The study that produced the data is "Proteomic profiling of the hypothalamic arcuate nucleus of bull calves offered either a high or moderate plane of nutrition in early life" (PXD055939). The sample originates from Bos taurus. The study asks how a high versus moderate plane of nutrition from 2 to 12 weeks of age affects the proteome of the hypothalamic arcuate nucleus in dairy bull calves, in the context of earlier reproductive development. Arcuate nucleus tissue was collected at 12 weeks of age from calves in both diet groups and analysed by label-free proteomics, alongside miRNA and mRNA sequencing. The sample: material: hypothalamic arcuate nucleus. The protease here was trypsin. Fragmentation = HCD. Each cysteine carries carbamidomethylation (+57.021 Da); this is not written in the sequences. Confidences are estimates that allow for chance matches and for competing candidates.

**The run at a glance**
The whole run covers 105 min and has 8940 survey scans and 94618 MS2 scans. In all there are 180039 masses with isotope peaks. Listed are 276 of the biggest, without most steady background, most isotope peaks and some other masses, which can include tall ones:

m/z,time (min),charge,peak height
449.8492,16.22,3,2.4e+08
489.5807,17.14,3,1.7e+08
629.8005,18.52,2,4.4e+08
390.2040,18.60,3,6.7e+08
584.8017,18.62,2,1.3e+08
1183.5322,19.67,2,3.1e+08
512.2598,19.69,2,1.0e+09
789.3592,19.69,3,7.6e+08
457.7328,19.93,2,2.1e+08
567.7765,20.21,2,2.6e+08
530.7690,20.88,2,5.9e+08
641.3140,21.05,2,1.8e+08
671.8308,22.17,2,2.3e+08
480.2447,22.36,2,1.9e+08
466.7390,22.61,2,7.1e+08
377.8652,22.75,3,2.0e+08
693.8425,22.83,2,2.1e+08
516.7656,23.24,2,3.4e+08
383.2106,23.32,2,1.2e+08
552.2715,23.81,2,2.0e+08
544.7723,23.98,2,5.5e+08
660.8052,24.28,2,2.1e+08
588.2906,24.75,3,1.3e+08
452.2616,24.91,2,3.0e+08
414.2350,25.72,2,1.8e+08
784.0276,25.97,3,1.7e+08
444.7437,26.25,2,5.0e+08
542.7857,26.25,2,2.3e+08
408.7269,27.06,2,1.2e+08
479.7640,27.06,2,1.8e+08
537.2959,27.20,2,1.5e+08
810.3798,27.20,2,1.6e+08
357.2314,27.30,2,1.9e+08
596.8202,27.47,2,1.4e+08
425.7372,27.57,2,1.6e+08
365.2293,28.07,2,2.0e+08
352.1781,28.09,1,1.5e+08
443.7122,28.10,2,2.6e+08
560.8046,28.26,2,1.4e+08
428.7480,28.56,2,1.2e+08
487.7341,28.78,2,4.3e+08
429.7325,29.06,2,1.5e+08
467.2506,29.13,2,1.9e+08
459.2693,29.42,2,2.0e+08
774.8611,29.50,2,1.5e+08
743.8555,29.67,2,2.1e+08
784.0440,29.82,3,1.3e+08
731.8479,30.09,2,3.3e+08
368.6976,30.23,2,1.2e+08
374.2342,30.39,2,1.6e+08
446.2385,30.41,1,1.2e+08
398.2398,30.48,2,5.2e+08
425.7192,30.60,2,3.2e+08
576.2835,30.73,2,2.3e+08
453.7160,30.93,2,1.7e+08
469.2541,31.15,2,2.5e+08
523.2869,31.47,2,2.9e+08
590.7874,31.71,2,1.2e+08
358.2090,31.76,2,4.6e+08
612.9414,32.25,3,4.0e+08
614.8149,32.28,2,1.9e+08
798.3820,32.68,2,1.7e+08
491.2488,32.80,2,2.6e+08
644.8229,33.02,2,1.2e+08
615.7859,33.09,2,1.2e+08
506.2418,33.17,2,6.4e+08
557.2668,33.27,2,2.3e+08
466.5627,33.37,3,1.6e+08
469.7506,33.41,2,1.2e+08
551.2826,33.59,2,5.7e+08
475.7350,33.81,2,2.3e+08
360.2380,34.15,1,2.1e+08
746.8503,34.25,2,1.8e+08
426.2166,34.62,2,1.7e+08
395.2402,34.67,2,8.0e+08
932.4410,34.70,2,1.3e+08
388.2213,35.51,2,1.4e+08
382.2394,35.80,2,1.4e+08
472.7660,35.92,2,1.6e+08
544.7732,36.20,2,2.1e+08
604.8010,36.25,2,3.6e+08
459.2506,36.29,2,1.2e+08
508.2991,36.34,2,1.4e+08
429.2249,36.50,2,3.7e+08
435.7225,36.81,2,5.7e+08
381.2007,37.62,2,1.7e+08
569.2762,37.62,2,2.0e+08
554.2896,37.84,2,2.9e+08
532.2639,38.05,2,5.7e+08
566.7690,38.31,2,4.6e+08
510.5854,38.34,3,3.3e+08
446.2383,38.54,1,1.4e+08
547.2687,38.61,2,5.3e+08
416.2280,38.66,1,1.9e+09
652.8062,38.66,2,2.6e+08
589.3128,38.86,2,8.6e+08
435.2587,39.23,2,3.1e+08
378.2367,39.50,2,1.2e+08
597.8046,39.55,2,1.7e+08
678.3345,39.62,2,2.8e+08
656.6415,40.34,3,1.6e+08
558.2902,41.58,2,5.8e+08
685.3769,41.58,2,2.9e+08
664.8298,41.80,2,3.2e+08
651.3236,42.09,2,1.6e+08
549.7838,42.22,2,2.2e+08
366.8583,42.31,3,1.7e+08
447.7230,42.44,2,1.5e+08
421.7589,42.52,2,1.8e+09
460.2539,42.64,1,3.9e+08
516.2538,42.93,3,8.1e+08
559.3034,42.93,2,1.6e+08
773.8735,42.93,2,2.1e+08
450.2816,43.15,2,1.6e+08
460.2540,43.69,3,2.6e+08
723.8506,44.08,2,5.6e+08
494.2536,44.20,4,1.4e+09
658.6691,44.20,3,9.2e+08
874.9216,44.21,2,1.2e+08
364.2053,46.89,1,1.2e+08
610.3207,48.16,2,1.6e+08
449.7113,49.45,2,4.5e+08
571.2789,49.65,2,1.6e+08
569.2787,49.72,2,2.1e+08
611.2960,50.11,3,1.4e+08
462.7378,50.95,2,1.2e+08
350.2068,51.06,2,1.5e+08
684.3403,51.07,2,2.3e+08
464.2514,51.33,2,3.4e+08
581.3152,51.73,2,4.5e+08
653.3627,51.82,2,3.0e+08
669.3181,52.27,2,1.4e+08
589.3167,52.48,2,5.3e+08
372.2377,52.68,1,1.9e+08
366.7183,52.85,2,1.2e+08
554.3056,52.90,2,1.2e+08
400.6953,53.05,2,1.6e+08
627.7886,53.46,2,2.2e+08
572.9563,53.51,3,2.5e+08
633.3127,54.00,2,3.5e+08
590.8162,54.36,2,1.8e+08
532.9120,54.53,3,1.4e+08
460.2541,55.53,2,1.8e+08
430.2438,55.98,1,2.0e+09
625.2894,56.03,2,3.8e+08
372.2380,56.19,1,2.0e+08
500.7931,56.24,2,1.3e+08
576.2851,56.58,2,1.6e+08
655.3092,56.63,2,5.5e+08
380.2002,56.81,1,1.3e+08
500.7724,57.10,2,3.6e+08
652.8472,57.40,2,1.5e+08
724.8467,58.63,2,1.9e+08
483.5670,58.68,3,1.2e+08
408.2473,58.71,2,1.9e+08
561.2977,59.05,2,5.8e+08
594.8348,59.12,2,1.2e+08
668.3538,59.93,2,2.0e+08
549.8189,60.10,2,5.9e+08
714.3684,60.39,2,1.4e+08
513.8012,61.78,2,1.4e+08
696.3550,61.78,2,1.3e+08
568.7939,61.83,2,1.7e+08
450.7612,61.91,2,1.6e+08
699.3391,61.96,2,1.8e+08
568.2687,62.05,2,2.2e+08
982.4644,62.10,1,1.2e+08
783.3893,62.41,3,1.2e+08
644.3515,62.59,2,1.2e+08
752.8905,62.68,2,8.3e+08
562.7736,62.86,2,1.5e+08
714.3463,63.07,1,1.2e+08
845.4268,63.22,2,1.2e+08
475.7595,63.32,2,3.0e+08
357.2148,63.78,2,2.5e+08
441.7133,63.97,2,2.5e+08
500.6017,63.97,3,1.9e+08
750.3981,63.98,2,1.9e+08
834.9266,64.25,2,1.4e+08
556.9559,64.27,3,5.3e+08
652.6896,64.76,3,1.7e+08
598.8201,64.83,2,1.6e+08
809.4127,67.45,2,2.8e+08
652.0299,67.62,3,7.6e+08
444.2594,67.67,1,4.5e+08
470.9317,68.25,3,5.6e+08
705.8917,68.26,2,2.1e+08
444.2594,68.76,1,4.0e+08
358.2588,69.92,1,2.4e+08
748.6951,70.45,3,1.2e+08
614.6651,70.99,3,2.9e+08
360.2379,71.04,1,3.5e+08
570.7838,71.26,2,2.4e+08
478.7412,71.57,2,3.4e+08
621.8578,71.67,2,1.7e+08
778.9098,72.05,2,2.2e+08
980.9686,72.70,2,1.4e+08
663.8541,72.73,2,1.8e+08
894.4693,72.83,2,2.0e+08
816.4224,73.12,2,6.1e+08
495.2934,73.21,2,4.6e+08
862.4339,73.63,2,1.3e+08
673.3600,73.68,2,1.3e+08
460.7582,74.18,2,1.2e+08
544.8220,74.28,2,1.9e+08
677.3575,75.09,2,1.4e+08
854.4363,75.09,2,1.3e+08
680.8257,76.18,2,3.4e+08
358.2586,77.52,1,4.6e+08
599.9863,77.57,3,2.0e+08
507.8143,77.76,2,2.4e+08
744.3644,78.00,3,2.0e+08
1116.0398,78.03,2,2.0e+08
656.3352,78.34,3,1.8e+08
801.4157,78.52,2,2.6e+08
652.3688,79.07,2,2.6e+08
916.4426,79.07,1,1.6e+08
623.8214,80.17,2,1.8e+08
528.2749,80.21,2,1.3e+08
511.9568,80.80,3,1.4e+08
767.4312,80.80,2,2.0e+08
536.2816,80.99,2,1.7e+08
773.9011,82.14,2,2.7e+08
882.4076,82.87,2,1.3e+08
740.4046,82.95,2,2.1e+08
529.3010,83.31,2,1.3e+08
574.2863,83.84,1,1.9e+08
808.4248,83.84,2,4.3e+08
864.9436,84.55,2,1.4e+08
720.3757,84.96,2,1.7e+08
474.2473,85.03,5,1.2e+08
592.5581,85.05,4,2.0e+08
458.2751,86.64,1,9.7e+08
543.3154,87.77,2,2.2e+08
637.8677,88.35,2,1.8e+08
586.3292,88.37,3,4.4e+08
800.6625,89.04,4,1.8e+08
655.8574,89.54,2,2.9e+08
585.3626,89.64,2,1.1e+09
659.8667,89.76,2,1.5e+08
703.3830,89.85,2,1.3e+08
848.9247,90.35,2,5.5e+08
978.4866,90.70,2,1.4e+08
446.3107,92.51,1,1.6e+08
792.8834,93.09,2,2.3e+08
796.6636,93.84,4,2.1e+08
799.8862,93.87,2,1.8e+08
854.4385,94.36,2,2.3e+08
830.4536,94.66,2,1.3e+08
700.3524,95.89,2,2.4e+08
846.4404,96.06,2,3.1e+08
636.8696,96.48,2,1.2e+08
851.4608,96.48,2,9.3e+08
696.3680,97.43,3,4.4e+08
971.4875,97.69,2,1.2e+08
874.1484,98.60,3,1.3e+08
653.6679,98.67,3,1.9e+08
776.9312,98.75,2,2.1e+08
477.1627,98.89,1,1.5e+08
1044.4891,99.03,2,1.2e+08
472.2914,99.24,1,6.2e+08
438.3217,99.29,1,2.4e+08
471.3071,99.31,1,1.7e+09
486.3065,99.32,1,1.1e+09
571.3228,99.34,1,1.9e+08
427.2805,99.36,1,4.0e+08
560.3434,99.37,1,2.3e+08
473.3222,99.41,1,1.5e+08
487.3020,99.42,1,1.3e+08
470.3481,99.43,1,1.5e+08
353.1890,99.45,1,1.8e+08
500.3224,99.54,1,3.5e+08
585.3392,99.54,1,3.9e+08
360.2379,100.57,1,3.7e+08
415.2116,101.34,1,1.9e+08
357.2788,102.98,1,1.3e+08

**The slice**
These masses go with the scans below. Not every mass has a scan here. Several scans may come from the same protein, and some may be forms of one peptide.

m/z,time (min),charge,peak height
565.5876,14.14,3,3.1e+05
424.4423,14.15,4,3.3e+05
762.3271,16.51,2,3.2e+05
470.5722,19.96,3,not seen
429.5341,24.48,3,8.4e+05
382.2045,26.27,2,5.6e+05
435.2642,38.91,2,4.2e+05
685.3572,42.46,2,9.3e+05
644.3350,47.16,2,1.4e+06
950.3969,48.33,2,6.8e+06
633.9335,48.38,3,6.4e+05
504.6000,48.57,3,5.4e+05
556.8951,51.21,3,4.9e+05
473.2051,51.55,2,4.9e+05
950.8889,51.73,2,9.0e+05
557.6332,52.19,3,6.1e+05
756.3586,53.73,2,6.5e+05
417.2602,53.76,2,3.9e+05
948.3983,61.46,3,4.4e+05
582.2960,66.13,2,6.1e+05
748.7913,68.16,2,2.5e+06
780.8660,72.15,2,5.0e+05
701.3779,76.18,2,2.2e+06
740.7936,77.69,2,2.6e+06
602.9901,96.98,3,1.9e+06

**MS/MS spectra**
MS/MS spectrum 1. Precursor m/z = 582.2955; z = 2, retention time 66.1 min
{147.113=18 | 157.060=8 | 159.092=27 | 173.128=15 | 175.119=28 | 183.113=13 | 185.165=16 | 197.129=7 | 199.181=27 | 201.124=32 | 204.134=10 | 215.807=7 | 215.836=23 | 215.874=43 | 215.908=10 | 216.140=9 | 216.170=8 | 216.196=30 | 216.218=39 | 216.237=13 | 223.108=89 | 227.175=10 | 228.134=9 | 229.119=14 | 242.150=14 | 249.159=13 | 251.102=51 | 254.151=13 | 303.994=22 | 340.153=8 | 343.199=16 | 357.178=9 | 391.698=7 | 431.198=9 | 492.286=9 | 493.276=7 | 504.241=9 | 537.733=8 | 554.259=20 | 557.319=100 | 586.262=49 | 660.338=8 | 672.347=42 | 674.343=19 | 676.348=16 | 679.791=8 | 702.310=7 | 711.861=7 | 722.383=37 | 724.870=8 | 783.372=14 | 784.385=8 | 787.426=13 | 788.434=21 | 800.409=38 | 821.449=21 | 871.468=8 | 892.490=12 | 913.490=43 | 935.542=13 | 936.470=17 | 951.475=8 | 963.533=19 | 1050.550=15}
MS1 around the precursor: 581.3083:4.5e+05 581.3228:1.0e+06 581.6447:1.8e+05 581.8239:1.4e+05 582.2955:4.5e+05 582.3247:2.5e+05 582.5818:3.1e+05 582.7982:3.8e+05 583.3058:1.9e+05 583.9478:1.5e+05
Annotated peaks:
mz,ion
175.119,y(1)
557.319,y(4)
672.347,y(5)
800.409,y(6)
913.490,y(7)
251.102,b(2)
783.372,y(6)-NH3
391.698,y(6)-H2O(2+)
223.108,a(2)
357.178,int(LQD)
159.092,Imm-W
Proposed sequence: SYLQDPVWR
How sure: 99%
From: Cytoplasmic FMR1-interacting protein (CYFIP2, A0AAA9S3J4)

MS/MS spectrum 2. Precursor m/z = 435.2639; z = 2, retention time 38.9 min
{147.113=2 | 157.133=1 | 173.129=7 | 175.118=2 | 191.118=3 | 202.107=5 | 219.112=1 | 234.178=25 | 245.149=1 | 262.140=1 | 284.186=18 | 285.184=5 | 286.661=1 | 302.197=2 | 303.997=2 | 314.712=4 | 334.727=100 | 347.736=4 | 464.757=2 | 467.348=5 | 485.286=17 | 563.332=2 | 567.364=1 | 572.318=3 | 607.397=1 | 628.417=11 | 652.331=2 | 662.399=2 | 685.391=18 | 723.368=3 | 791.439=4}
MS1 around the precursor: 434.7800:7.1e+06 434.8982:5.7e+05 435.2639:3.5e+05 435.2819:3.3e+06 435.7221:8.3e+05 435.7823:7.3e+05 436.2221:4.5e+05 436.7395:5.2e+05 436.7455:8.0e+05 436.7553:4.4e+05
Annotated peaks:
mz,ion
175.118,y(1)
572.318,y(5)
286.661,y(5)(2+)
685.391,y(6)
157.133,a(2)
Proposed sequence: ALLPTAQR
How sure: 90%
From: t-SNARE domain containing 1 (TSNARE1, A0A3Q1MIK3)

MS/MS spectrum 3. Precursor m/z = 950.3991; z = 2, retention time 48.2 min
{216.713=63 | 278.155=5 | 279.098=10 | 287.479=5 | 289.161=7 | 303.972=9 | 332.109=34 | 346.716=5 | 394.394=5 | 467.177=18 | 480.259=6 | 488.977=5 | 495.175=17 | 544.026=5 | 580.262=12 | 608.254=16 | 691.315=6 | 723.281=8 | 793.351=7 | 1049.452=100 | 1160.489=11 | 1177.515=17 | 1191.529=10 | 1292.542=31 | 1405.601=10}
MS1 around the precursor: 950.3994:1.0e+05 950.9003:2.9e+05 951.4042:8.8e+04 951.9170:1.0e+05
Annotated peaks:
mz,ion
289.161,y(2)
1049.452,y(8)
1177.515,y(9)
1292.542,y(10)
1405.601,y(11)
332.109,b(3)
495.175,b(4)
608.254,b(5)
723.281,b(6)
1160.489,y(9)-NH3
580.262,y(9)-H2O(2+)
467.177,a(4)
279.098,int(DY)
Proposed sequence: TDDYLDQPCCETINR
How sure: 90%
From: Rab GDP dissociation inhibitor beta (GDI2, P50397)

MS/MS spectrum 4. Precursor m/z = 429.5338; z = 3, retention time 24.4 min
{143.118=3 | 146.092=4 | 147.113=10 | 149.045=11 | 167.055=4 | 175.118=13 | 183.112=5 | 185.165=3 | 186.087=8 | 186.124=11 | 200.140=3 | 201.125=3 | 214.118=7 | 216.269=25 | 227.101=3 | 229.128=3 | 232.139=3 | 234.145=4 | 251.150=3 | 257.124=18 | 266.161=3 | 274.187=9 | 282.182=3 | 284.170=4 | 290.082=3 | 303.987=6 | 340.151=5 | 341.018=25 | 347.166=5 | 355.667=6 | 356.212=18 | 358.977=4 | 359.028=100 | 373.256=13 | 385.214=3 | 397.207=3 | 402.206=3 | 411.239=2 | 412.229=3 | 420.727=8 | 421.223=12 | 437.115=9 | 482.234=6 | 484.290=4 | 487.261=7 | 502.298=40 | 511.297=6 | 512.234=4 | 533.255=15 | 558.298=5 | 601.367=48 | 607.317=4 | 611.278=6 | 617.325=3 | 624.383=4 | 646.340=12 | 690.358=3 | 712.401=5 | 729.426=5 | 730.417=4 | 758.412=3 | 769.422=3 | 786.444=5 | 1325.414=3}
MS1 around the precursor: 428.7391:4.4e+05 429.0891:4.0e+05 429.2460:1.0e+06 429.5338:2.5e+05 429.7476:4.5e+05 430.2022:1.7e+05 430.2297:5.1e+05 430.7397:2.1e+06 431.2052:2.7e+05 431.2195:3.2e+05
Annotated peaks:
mz,ion
147.113,y(1)
284.170,y(2)
412.229,y(3)
511.297,y(4)
624.383,y(5)
290.082,b(2)
437.115,b(3)
266.161,y(2)-H2O
Proposed sequence: CEM(ox)PELVQHK
How sure: 90%
From: Cytoskeleton-associated protein 5 (CKAP5, A0AAA9T894)
Further peaks fit a co-eluting peptide: AGQVEVVR, charge 2, m/z 429.25; its peaks: y(1) 175.118, b(3) 257.124, y(2) 274.187, y(3) 373.256, y(4) 502.298, y(5) 601.367, y(6) 729.426, y(7) 786.444

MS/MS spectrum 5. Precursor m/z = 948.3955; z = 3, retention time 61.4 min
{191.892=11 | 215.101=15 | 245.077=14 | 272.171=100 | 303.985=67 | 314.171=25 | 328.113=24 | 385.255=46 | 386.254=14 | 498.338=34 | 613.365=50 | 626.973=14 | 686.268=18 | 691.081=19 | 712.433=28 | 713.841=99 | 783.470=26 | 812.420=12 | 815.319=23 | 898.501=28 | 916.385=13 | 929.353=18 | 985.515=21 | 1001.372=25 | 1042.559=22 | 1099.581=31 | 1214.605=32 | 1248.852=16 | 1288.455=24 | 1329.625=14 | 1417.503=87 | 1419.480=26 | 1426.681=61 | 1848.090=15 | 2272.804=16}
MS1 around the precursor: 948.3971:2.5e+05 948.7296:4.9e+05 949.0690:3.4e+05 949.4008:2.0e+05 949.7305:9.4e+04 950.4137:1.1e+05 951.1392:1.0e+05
Annotated peaks:
mz,ion
272.171,y(2)
385.255,y(3)
498.338,y(4)
613.365,y(5)
712.433,y(6)
783.470,y(7)
898.501,y(8)
985.515,y(9)
1042.559,y(10)
1099.581,y(11)
1214.605,y(12)
1329.625,y(13)
1426.681,y(14)
713.841,y(14)(2+)
686.268,b(7)
815.319,b(8)
1001.372,b(10)
1288.455,b(13)
1417.503,b(14)
215.101,int(VD)
245.077,int(DE)
328.113,int(PDD)
Proposed sequence: HSTSGTDEGEDGDEPDDGGSDAVDLLPR
How sure: 99%
From: Cytoskeleton-associated protein 5 (CKAP5, A0AAA9T894)

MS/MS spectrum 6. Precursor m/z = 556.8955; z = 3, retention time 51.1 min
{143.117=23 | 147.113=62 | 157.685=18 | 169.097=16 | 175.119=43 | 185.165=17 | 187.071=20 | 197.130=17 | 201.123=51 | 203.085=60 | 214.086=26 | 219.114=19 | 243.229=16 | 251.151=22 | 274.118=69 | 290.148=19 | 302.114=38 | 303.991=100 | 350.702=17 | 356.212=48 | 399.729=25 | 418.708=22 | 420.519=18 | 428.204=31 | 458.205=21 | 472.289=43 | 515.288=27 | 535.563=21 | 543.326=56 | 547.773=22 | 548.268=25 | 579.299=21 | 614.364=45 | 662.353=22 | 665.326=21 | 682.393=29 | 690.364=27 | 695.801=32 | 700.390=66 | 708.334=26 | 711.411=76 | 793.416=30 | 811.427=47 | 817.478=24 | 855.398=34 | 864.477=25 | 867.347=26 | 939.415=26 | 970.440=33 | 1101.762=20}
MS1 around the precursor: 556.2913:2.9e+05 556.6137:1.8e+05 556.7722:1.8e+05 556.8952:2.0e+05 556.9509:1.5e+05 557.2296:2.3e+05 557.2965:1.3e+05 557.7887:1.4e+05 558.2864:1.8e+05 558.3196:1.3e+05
Annotated peaks:
mz,ion
175.119,y(1)
579.299,y(4)
290.148,y(4)(2+)
708.334,y(5)
855.398,y(6)
428.204,y(6)(2+)
970.440,y(7)
695.801,y(11)(2+)
535.563,parent-CH4SO(3+)
Proposed sequence: M(ox)MGSEFDFEEM(ox)KR
How sure: 45%
Other contenders: MM(ox)GSEFDFEEM(ox)KR (confidence 45%)
Positional isomers that this scan does not fully resolve.
From: Rab GDP dissociation inhibitor beta (GDI2, P50397)

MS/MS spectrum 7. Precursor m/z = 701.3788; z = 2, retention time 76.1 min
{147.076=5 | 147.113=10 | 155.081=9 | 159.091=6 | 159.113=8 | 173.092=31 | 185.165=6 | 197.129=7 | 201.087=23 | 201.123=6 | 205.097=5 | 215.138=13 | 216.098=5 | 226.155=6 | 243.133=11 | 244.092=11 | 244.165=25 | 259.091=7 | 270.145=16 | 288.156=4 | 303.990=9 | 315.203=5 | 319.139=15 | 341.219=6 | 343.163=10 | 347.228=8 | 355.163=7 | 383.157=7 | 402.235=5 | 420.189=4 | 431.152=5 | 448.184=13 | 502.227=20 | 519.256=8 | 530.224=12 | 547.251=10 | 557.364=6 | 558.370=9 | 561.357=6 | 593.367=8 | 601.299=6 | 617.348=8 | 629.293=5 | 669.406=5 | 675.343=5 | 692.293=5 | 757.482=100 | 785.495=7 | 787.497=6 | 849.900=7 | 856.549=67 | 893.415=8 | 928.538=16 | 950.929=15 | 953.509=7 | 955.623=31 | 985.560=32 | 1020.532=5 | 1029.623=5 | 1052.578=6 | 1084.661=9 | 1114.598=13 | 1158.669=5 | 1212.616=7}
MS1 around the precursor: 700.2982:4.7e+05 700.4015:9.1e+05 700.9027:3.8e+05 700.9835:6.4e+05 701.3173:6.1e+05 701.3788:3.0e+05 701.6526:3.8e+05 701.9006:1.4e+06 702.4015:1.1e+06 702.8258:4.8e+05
Annotated peaks:
mz,ion
147.113,y(1)
617.348,y(5)
928.538,y(8)
985.560,y(9)
1114.598,y(10)
288.156,b(3)
270.145,b(3)-H2O
147.076,a(2)
Proposed sequence: SSLEGPTILDIEK
How sure: 90%
From: a variant or close relative of Cytoplasmic FMR1-interacting protein (CYFIP2, A0AAA9S3J4)
Further peaks fit a co-eluting peptide: FGNEVVPVTITVK, charge 2, m/z 701.90; its peaks: b(2) 205.097, b(3) 319.139, y(3) 347.228, b(4) 448.184, b(5) 547.251, y(7) 757.482, y(8) 856.549, y(9) 955.623, y(10) 1084.661

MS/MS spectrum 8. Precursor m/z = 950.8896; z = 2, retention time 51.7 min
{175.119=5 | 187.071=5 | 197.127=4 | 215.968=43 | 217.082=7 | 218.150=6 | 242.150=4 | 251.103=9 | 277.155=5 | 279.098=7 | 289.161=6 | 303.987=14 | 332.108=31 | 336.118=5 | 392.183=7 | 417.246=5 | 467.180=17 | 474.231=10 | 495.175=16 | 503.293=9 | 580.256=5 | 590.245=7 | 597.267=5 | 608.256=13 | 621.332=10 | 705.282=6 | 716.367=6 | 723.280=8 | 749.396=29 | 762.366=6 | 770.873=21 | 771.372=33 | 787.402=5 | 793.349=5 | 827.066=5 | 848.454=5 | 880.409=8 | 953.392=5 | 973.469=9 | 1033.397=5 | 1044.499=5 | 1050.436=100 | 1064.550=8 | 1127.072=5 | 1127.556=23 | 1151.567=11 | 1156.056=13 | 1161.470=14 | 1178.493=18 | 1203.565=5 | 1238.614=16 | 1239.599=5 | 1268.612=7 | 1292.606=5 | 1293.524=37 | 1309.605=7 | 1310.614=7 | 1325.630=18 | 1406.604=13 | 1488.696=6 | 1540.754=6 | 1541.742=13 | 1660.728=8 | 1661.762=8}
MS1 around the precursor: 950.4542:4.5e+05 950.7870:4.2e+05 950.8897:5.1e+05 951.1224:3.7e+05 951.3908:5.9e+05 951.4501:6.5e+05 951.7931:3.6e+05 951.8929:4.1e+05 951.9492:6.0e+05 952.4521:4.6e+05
Annotated peaks: none made
Proposed sequence: no peptide assigned

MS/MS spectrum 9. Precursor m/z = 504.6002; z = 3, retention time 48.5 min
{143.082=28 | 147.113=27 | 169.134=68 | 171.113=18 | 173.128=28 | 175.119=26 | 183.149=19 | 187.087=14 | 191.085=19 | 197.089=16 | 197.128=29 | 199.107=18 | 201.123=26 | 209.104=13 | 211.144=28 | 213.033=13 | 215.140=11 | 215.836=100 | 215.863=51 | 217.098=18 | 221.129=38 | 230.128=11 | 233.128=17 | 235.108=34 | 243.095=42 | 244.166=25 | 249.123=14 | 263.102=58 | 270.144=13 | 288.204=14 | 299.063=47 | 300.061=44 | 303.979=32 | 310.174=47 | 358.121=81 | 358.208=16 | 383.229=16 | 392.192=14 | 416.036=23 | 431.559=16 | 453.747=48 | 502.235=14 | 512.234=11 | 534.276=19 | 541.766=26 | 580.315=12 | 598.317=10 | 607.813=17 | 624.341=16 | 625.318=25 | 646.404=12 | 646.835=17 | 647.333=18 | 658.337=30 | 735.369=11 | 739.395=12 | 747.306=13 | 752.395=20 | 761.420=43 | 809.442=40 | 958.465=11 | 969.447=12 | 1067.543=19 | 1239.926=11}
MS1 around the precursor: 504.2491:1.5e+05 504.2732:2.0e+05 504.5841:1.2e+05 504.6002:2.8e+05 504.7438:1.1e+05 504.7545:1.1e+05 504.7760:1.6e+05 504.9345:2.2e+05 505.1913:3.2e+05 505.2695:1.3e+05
Annotated peaks:
mz,ion
147.113,y(1)
244.166,y(2)
358.208,y(3)
1067.543,y(10)
534.276,y(10)(2+)
607.813,y(11)(2+)
658.337,y(12)(2+)
197.128,b(2)
169.134,a(2)
Proposed sequence: PVTFGSSEHLVNPK
How sure: 70%
From: E3 ubiquitin/ISG15 ligase TRIM25 (TRIM25, A6QLA8), if the peptide is right

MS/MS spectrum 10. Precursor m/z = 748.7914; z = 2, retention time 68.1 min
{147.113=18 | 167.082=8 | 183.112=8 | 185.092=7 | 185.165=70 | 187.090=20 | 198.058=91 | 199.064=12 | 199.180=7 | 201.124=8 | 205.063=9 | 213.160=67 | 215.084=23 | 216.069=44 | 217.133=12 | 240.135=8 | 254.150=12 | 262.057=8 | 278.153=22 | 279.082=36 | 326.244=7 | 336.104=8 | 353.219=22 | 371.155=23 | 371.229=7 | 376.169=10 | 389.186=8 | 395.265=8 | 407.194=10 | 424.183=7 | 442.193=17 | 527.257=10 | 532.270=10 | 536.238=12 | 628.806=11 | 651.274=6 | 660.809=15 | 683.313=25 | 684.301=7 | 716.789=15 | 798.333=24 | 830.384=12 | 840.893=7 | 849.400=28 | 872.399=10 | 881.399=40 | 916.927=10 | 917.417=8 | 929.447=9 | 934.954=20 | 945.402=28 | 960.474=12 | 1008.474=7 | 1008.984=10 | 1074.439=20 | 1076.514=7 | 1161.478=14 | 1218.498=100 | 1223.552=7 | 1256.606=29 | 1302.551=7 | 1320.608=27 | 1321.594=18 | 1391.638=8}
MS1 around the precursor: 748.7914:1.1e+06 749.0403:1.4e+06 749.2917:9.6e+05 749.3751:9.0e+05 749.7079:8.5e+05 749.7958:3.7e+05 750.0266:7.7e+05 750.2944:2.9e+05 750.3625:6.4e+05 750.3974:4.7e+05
Annotated peaks:
mz,ion
147.113,y(1)
278.153,y(2)
407.194,y(3)
536.238,y(4)
798.333,y(6)
945.402,y(7)
1074.439,y(8)
1161.478,y(9)
1218.498,y(10)
279.082,b(2)
336.104,b(3)
389.186,y(3)-H2O
215.084,b(2)-CH4SO
716.789,parent-CH4SO(2+)
Proposed sequence: MM(ox)GSEFDFEEMK
How sure: 70%
Other contenders: M(ox)MGSEFDFEEMK (confidence 25%)
Positional isomers that this scan does not fully resolve.
From: Rab GDP dissociation inhibitor beta (GDI2, P50397)

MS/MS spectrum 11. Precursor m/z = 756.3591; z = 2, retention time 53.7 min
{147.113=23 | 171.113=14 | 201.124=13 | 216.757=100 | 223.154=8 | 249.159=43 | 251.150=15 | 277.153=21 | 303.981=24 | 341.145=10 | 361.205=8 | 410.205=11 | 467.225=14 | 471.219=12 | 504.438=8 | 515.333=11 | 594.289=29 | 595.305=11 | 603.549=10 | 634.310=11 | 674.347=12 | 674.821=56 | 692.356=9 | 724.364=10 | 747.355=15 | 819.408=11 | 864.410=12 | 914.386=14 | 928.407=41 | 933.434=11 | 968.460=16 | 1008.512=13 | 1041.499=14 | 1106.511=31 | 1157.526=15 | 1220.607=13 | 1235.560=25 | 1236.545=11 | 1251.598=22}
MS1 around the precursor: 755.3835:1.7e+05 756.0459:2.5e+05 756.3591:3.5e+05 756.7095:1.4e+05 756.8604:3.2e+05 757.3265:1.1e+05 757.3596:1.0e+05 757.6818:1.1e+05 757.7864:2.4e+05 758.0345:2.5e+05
Annotated peaks:
mz,ion
147.113,y(1)
634.310,y(5)
928.407,y(7)
1041.499,y(8)
171.113,b(2)
471.219,b(5)
864.410,y(7)-CH4SO
747.355,parent-H2O(2+)
Proposed sequence: LGGQDIFM(ox)TEEQK
How sure: 90%
From: Sodium channel protein (SCN9A, M0QVY7)

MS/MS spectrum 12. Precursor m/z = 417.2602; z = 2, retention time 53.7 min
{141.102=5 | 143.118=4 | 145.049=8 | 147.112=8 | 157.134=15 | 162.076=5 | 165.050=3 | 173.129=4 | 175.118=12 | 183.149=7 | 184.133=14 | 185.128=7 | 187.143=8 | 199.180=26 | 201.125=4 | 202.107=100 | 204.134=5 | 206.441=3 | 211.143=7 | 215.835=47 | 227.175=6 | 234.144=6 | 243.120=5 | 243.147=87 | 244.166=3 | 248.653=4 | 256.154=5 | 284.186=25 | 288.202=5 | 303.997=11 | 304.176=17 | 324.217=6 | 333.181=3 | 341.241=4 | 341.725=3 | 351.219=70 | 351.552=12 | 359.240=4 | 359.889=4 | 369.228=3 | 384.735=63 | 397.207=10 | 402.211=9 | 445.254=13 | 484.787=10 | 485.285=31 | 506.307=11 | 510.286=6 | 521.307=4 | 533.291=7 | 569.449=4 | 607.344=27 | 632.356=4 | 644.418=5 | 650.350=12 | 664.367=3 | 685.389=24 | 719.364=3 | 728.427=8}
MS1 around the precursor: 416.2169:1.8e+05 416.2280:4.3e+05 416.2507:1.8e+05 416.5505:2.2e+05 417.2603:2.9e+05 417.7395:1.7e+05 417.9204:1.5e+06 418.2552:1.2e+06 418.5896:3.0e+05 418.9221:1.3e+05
Annotated peaks:
mz,ion
147.112,y(1)
234.144,y(2)
397.207,y(3)
510.286,y(4)
607.344,y(5)
304.176,y(5)(2+)
227.175,b(2)
199.180,a(2)
Proposed sequence: LIPLYSK
How sure: 80%
From: Ubiquitin carboxyl-terminal hydrolase 10 (USP10, A5PJS6), if the peptide is right

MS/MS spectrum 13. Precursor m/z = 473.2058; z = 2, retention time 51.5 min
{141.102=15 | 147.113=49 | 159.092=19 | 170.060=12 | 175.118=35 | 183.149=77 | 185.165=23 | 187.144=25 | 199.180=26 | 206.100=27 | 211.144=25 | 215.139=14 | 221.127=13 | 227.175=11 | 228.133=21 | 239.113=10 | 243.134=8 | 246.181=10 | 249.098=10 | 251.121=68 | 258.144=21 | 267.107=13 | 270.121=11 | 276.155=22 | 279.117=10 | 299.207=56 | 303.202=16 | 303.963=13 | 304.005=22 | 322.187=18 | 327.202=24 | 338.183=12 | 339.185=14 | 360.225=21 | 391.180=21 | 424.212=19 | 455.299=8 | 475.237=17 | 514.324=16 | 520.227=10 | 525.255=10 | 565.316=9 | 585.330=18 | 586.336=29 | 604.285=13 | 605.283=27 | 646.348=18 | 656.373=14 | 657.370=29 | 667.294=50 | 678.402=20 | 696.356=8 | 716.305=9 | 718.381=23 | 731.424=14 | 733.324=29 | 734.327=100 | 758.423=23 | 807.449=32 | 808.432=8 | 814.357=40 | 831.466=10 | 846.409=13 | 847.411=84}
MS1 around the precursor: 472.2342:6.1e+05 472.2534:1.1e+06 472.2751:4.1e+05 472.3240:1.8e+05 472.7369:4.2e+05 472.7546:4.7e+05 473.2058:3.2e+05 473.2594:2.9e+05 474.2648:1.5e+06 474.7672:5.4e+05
Annotated peaks:
mz,ion
147.113,y(1)
276.155,y(2)
391.180,y(3)
520.227,y(4)
667.294,y(5)
814.357,y(6)
279.117,b(2)
258.144,y(2)-H2O
251.121,a(2)
Proposed sequence: MFFEDEK
How sure: 99%
From: Cytoskeleton-associated protein 5 (CKAP5, A0AAA9T894)

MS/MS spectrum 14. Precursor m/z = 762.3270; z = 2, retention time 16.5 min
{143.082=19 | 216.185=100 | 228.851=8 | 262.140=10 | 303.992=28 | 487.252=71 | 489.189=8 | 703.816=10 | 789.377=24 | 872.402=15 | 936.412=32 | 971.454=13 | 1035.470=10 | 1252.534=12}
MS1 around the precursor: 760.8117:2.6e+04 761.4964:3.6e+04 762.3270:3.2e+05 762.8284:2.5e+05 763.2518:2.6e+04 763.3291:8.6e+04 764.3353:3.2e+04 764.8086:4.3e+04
Annotated peaks:
mz,ion
262.140,y(2)
487.252,y(4)
789.377,y(7)
936.412,y(8)
1035.470,y(9)
1252.534,y(11)
143.082,b(2)
Proposed sequence: AAEGCVM(ox)SSQPQDK
How sure: 99%
From: Transforming growth factor beta receptor type 3 (TGFBR3, A0A3Q1M0W4)

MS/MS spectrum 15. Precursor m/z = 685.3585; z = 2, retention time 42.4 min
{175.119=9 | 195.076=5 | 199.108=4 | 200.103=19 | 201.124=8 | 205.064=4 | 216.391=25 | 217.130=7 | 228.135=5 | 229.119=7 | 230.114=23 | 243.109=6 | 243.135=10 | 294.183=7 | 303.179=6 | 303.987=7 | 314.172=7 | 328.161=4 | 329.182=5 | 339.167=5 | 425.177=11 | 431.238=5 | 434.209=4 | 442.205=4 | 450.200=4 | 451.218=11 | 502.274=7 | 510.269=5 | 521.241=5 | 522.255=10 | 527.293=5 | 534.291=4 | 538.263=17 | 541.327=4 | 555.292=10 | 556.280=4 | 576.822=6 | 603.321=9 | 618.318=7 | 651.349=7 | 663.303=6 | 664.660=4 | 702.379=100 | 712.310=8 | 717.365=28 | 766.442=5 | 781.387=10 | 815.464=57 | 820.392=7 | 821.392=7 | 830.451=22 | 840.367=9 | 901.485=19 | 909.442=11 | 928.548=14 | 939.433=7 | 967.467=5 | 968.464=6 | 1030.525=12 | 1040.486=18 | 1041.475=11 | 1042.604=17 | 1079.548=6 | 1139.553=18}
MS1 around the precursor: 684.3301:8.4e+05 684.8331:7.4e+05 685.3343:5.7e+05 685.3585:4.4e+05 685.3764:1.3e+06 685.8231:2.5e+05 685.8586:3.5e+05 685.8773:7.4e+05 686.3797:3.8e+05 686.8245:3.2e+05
Annotated peaks:
mz,ion
175.119,y(1)
303.179,y(3)
431.238,y(4)
502.274,y(5)
603.321,y(6)
717.365,y(7)
830.451,y(8)
901.485,y(9)
1030.525,y(10)
451.218,b(4)-H2O
522.255,b(5)-H2O
199.108,a(2)
Proposed sequence: EPIEALNTAQGAR
How sure: 99%
From: Transmembrane protein 65 (TMEM65, Q0VCH8)
Further peaks fit a co-eluting peptide: GAAQNIIPASTGAAK, charge 2, m/z 685.38; its peaks: b(3) 200.103, b(4) 328.161, b(5) 442.205, y(6) 534.291, b(6) 555.292, y(8) 702.379, y(9) 815.464, y(10) 928.548

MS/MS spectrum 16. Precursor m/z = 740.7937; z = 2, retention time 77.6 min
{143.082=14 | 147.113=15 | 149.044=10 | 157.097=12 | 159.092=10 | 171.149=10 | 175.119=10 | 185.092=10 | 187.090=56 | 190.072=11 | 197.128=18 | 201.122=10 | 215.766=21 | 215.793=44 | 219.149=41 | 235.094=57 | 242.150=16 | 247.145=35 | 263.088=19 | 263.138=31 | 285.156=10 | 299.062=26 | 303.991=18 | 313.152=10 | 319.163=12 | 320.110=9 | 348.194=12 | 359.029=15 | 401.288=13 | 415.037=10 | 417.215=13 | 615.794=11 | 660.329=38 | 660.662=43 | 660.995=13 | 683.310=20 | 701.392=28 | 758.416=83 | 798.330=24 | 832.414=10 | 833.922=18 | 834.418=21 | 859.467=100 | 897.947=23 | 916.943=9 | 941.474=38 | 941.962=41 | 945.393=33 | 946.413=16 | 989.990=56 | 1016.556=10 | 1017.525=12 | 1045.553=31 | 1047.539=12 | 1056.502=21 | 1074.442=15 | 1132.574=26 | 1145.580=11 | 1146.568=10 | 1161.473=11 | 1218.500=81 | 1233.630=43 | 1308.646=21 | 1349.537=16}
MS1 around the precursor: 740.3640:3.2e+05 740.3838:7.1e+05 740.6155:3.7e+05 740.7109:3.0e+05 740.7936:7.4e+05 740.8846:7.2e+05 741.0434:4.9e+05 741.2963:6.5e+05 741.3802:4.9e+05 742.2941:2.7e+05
Annotated peaks:
mz,ion
147.113,y(1)
683.310,y(5)
798.330,y(6)
945.393,y(7)
1074.442,y(8)
1161.473,y(9)
1218.500,y(10)
1349.537,y(11)
263.088,b(2)
320.110,b(3)
235.094,a(2)
Proposed sequence: MMGSEFDFEEMK
How sure: 99%
From: Rab GDP dissociation inhibitor beta (GDI2, P50397)
Further peaks fit a co-eluting peptide: AAVPSGASTGIYEALELRDGDK, charge 3, m/z 740.71; its peaks: b(2) 143.082, b(3) 242.150, y(3) 319.163, y(7) 832.414, y(10) 1145.580, y(11) 1308.646

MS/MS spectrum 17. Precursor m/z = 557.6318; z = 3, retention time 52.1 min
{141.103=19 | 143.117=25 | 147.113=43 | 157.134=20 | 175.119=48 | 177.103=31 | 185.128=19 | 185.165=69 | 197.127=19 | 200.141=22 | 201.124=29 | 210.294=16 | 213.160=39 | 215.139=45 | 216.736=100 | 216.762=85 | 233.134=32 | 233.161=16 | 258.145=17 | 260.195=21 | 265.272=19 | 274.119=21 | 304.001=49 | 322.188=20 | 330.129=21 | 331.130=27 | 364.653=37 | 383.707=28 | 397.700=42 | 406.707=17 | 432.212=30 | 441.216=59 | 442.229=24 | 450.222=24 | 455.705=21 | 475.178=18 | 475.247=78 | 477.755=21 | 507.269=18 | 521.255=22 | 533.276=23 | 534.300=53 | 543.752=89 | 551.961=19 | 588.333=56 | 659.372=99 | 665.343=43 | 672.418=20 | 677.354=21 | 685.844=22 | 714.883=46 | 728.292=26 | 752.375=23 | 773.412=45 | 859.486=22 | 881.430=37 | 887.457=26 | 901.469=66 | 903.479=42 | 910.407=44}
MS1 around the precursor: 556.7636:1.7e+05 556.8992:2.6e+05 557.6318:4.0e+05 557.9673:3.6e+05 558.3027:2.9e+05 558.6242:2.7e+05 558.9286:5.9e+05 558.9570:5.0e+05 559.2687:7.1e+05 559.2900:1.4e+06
Annotated peaks:
mz,ion
147.113,y(1)
475.247,y(4)
588.333,y(5)
659.372,y(6)
859.486,y(8)
714.883,y(12)(2+)
406.707,b(6)(2+)
450.222,b(7)(2+)
258.145,y(2)-H2O
397.700,b(6)-H2O(2+)
881.430,b(7)-H2O
441.216,b(7)-H2O(2+)
533.276,b(9)-H2O(2+)
215.139,a(2)
551.961,parent-NH3(3+)
442.229,int(IAQE)
Proposed sequence: ELHRFESIAIAQEK
How sure: 90%
From: Transmembrane protein 65 (TMEM65, Q0VCH8)

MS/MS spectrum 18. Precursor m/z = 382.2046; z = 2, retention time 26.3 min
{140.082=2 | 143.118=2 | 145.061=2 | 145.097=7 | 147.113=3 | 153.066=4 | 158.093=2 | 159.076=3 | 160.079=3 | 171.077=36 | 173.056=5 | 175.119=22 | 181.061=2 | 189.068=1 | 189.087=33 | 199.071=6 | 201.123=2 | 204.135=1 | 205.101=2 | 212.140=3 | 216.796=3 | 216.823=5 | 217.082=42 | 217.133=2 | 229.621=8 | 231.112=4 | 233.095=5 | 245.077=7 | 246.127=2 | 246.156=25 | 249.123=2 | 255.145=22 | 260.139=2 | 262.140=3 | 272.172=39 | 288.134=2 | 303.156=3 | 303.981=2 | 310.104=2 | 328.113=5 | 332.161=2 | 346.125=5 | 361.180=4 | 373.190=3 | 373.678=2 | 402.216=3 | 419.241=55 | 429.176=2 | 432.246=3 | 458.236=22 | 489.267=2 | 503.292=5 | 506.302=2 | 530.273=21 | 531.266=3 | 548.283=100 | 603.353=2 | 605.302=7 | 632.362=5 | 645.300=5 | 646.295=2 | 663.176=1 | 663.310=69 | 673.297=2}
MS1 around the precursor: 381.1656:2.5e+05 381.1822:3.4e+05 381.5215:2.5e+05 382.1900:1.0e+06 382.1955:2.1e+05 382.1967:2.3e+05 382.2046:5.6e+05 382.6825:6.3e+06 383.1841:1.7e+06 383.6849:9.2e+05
Annotated peaks:
mz,ion
147.113,y(1)
262.140,y(2)
432.246,y(4)
632.362,y(6)
233.095,b(2)
332.161,b(3)
205.101,a(2)
Proposed sequence: MTVAVDK
How sure: 90%
From: Transforming growth factor beta receptor type 3 (TGFBR3, A0A3Q1M0W4)

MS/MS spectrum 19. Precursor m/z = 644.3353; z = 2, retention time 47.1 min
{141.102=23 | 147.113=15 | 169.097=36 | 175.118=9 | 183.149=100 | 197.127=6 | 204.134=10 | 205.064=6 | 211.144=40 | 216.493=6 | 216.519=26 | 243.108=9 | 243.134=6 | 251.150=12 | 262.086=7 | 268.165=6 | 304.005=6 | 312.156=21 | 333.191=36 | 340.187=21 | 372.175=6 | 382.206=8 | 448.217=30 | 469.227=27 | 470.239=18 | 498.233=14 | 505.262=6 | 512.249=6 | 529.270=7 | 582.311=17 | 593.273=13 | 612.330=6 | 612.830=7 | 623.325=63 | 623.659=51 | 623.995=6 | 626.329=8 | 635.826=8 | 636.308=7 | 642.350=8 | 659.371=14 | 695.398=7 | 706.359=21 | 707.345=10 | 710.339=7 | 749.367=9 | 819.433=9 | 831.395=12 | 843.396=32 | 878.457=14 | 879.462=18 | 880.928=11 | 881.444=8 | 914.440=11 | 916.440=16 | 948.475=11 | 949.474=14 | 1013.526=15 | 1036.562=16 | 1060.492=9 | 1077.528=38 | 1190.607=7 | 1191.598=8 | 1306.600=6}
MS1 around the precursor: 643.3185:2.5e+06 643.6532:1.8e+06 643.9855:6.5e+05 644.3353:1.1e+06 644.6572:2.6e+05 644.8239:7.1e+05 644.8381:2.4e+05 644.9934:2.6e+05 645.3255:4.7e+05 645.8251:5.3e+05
Annotated peaks:
mz,ion
147.113,y(1)
204.134,y(2)
593.273,y(5)
706.359,y(6)
819.433,y(7)
948.475,y(8)
1077.528,y(9)
1190.607,y(10)
211.144,b(2)
340.187,b(3)
469.227,b(4)
582.311,b(5)
695.398,b(6)
529.270,y(5)-CH4SO
1013.526,y(9)-CH4SO
1060.492,y(9)-NH3
183.149,a(2)
635.826,parent-NH3(2+)
372.175,int(IEE)
Proposed sequence: PIEEIIM(ox)QNGK
How sure: 99%
From: Rab GDP dissociation inhibitor beta (GDI2, P50397)

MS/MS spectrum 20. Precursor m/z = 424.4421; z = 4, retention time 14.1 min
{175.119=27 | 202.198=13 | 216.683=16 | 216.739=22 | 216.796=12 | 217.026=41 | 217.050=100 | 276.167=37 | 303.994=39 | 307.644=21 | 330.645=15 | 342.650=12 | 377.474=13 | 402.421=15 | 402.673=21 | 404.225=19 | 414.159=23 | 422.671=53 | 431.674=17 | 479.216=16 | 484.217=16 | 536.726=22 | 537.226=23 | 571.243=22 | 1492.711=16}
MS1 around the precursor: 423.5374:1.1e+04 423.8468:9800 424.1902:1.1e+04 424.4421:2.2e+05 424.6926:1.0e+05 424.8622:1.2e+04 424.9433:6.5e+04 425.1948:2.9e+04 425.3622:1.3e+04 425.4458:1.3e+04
Annotated peaks:
mz,ion
175.119,y(1)
276.167,y(2)
404.225,y(3)
330.645,b(5)(2+)
431.674,b(7)(2+)
422.671,b(7)-H2O(2+)
479.216,b(8)-H2O(2+)
536.726,b(9)-H2O(2+)
537.226,b(9)-H2O(2+) isotope
Proposed sequence: EQHQHSDLDSNQTR
How sure: 90%
From: Cytoskeleton-associated protein 5 (CKAP5, A0AAA9T894)

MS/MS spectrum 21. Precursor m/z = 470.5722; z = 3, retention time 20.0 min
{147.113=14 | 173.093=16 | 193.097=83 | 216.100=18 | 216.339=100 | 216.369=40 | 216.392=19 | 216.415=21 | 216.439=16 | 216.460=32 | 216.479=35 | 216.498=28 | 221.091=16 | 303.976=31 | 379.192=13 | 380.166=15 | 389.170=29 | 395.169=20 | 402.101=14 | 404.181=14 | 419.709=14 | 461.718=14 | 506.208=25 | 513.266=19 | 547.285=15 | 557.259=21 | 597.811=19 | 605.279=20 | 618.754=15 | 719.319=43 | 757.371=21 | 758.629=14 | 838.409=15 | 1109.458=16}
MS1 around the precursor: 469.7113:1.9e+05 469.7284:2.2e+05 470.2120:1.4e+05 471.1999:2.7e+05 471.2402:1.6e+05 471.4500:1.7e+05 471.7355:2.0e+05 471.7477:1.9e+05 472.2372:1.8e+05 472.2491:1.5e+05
Annotated peaks:
mz,ion
147.113,y(1)
513.266,y(5)
838.409,y(8)
419.709,y(8)(2+)
547.285,y(11)(2+)
597.811,y(12)(2+)
216.100,b(2)
Proposed sequence: SQTAALHSTPPGDK
How sure: 90%
From: Transmembrane protein 41B (TMEM41B, A5PJR6)

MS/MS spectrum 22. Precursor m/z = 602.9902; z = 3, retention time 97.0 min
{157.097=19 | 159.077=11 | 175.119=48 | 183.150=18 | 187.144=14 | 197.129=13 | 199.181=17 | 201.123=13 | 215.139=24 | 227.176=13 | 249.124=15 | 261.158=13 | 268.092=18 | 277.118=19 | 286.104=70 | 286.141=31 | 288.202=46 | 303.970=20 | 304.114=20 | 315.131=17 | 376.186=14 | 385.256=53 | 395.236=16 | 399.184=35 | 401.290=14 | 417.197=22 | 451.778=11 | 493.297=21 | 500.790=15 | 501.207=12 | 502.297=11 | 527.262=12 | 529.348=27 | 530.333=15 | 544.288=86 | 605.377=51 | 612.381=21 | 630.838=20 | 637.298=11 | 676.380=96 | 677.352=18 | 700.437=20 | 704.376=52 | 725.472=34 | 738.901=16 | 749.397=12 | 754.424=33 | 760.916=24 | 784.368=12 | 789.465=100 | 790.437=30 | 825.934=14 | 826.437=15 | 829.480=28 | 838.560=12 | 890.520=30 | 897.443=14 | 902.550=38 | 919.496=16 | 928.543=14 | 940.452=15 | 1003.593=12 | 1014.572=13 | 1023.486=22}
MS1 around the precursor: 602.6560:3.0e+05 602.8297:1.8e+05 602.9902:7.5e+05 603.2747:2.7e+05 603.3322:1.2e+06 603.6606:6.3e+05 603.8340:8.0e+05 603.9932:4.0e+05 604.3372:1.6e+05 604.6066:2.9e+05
Annotated peaks:
mz,ion
544.288,y(4)
754.424,y(6)
1014.572,y(8)
738.901,y(12)(2+)
825.934,y(14)(2+)
157.097,b(2)
940.452,b(9)
826.437,y(14)(2+) isotope
Proposed sequence: GVSSPDHIFLPIPNWK
How sure: 90%
From: Integrin alpha-V (ITGAV, P80746)

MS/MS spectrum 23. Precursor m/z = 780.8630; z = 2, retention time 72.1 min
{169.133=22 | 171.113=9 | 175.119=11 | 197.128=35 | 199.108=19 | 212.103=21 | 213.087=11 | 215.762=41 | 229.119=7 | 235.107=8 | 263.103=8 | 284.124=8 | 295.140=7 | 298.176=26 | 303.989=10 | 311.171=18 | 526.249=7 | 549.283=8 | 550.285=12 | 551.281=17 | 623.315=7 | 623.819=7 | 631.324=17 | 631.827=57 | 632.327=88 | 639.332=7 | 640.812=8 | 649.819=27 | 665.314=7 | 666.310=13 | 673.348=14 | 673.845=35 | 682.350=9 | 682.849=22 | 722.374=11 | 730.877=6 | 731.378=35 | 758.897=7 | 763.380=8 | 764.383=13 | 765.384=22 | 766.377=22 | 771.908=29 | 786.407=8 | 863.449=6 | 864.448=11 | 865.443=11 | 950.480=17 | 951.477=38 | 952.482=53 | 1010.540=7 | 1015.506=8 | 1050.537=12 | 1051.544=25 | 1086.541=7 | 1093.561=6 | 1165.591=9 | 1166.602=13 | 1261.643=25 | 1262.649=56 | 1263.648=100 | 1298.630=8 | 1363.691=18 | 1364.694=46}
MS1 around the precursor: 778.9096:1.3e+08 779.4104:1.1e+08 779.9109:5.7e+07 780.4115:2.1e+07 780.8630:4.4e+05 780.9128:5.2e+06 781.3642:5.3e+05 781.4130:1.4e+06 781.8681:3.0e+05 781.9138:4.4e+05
Annotated peaks:
mz,ion
526.249,y(4)
639.332,y(5)
786.407,y(6)
1015.506,y(8)
1086.541,y(9)
1298.630,y(11)
649.819,y(11)(2+)
263.103,b(2)
640.812,y(11)-H2O(2+)
235.107,a(2)
Proposed sequence: FDPDATQFIEYSK
How sure: 90%
From: Sodium channel protein (SCN9A, M0QVY7)

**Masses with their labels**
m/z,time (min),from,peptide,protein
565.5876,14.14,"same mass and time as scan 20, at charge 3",EQHQHSDLDSNQTR,CKAP5
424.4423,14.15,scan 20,EQHQHSDLDSNQTR,CKAP5
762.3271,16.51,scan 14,AAEGCVM(ox)SSQPQDK,TGFBR3
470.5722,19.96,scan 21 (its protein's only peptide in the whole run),SQTAALHSTPPGDK,TMEM41B (rests on one peptide)
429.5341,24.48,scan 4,CEM(ox)PELVQHK,CKAP5
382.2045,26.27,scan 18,MTVAVDK,TGFBR3
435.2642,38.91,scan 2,ALLPTAQR,TSNARE1
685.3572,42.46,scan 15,EPIEALNTAQGAR,TMEM65
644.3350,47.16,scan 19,PIEEIIM(ox)QNGK,GDI2
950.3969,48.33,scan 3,TDDYLDQPCCETINR,GDI2
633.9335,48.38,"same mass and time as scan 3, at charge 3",TDDYLDQPCCETINR,GDI2
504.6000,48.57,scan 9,PVTFGSSEHLVNPK (uncertain),"TRIM25, if the peptide is right"
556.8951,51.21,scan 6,M(ox)MGSEFDFEEM(ox)KR (site uncertain),GDI2
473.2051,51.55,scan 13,MFFEDEK,CKAP5
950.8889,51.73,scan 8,no label,-
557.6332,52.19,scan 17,ELHRFESIAIAQEK,TMEM65
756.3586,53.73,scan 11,LGGQDIFM(ox)TEEQK,SCN9A
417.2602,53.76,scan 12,LIPLYSK (uncertain),"USP10, if the peptide is right"
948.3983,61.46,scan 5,HSTSGTDEGEDGDEPDDGGSDAVDLLPR,CKAP5
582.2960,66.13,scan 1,SYLQDPVWR,CYFIP2
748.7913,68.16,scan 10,MM(ox)GSEFDFEEMK (site uncertain),GDI2
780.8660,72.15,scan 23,FDPDATQFIEYSK,SCN9A
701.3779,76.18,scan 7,SSLEGPTILDIEK,a variant or close relative of CYFIP2
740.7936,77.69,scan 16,MMGSEFDFEEMK,GDI2
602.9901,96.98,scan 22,GVSSPDHIFLPIPNWK,ITGAV

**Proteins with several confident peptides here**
- Scans 1 and 7: 2 peptides of Cytoplasmic FMR1-interacting protein (CYFIP2, A0AAA9S3J4) or of its close relatives.
- Scans 3, 6, 10, 16 and 19: 4 peptides of Rab GDP dissociation inhibitor beta (GDI2, P50397). These scans cover residues 194-208, 254-264 and 424-436 of its 445 residues.
- Scans 4, 5, 13 and 20: 4 peptides of Cytoskeleton-associated protein 5 (CKAP5, A0AAA9T894). These scans cover residues 792-798, 827-854, 1500-1509 and 1989-2002 of its 2031 residues.
- Scans 11 and 23: 2 peptides of Sodium channel protein (SCN9A, M0QVY7). These scans cover residues 1466-1478 and 1788-1800 of its 1987 residues.
- Scans 14 and 18: 2 peptides of Transforming growth factor beta receptor type 3 (TGFBR3, A0A3Q1M0W4). These scans cover residues 230-243 and 472-478 of its 862 residues.
- Scans 15 and 17: 2 peptides of Transmembrane protein 65 (TMEM65, Q0VCH8). These scans cover residues 57-69 and 86-99 of its 236 residues.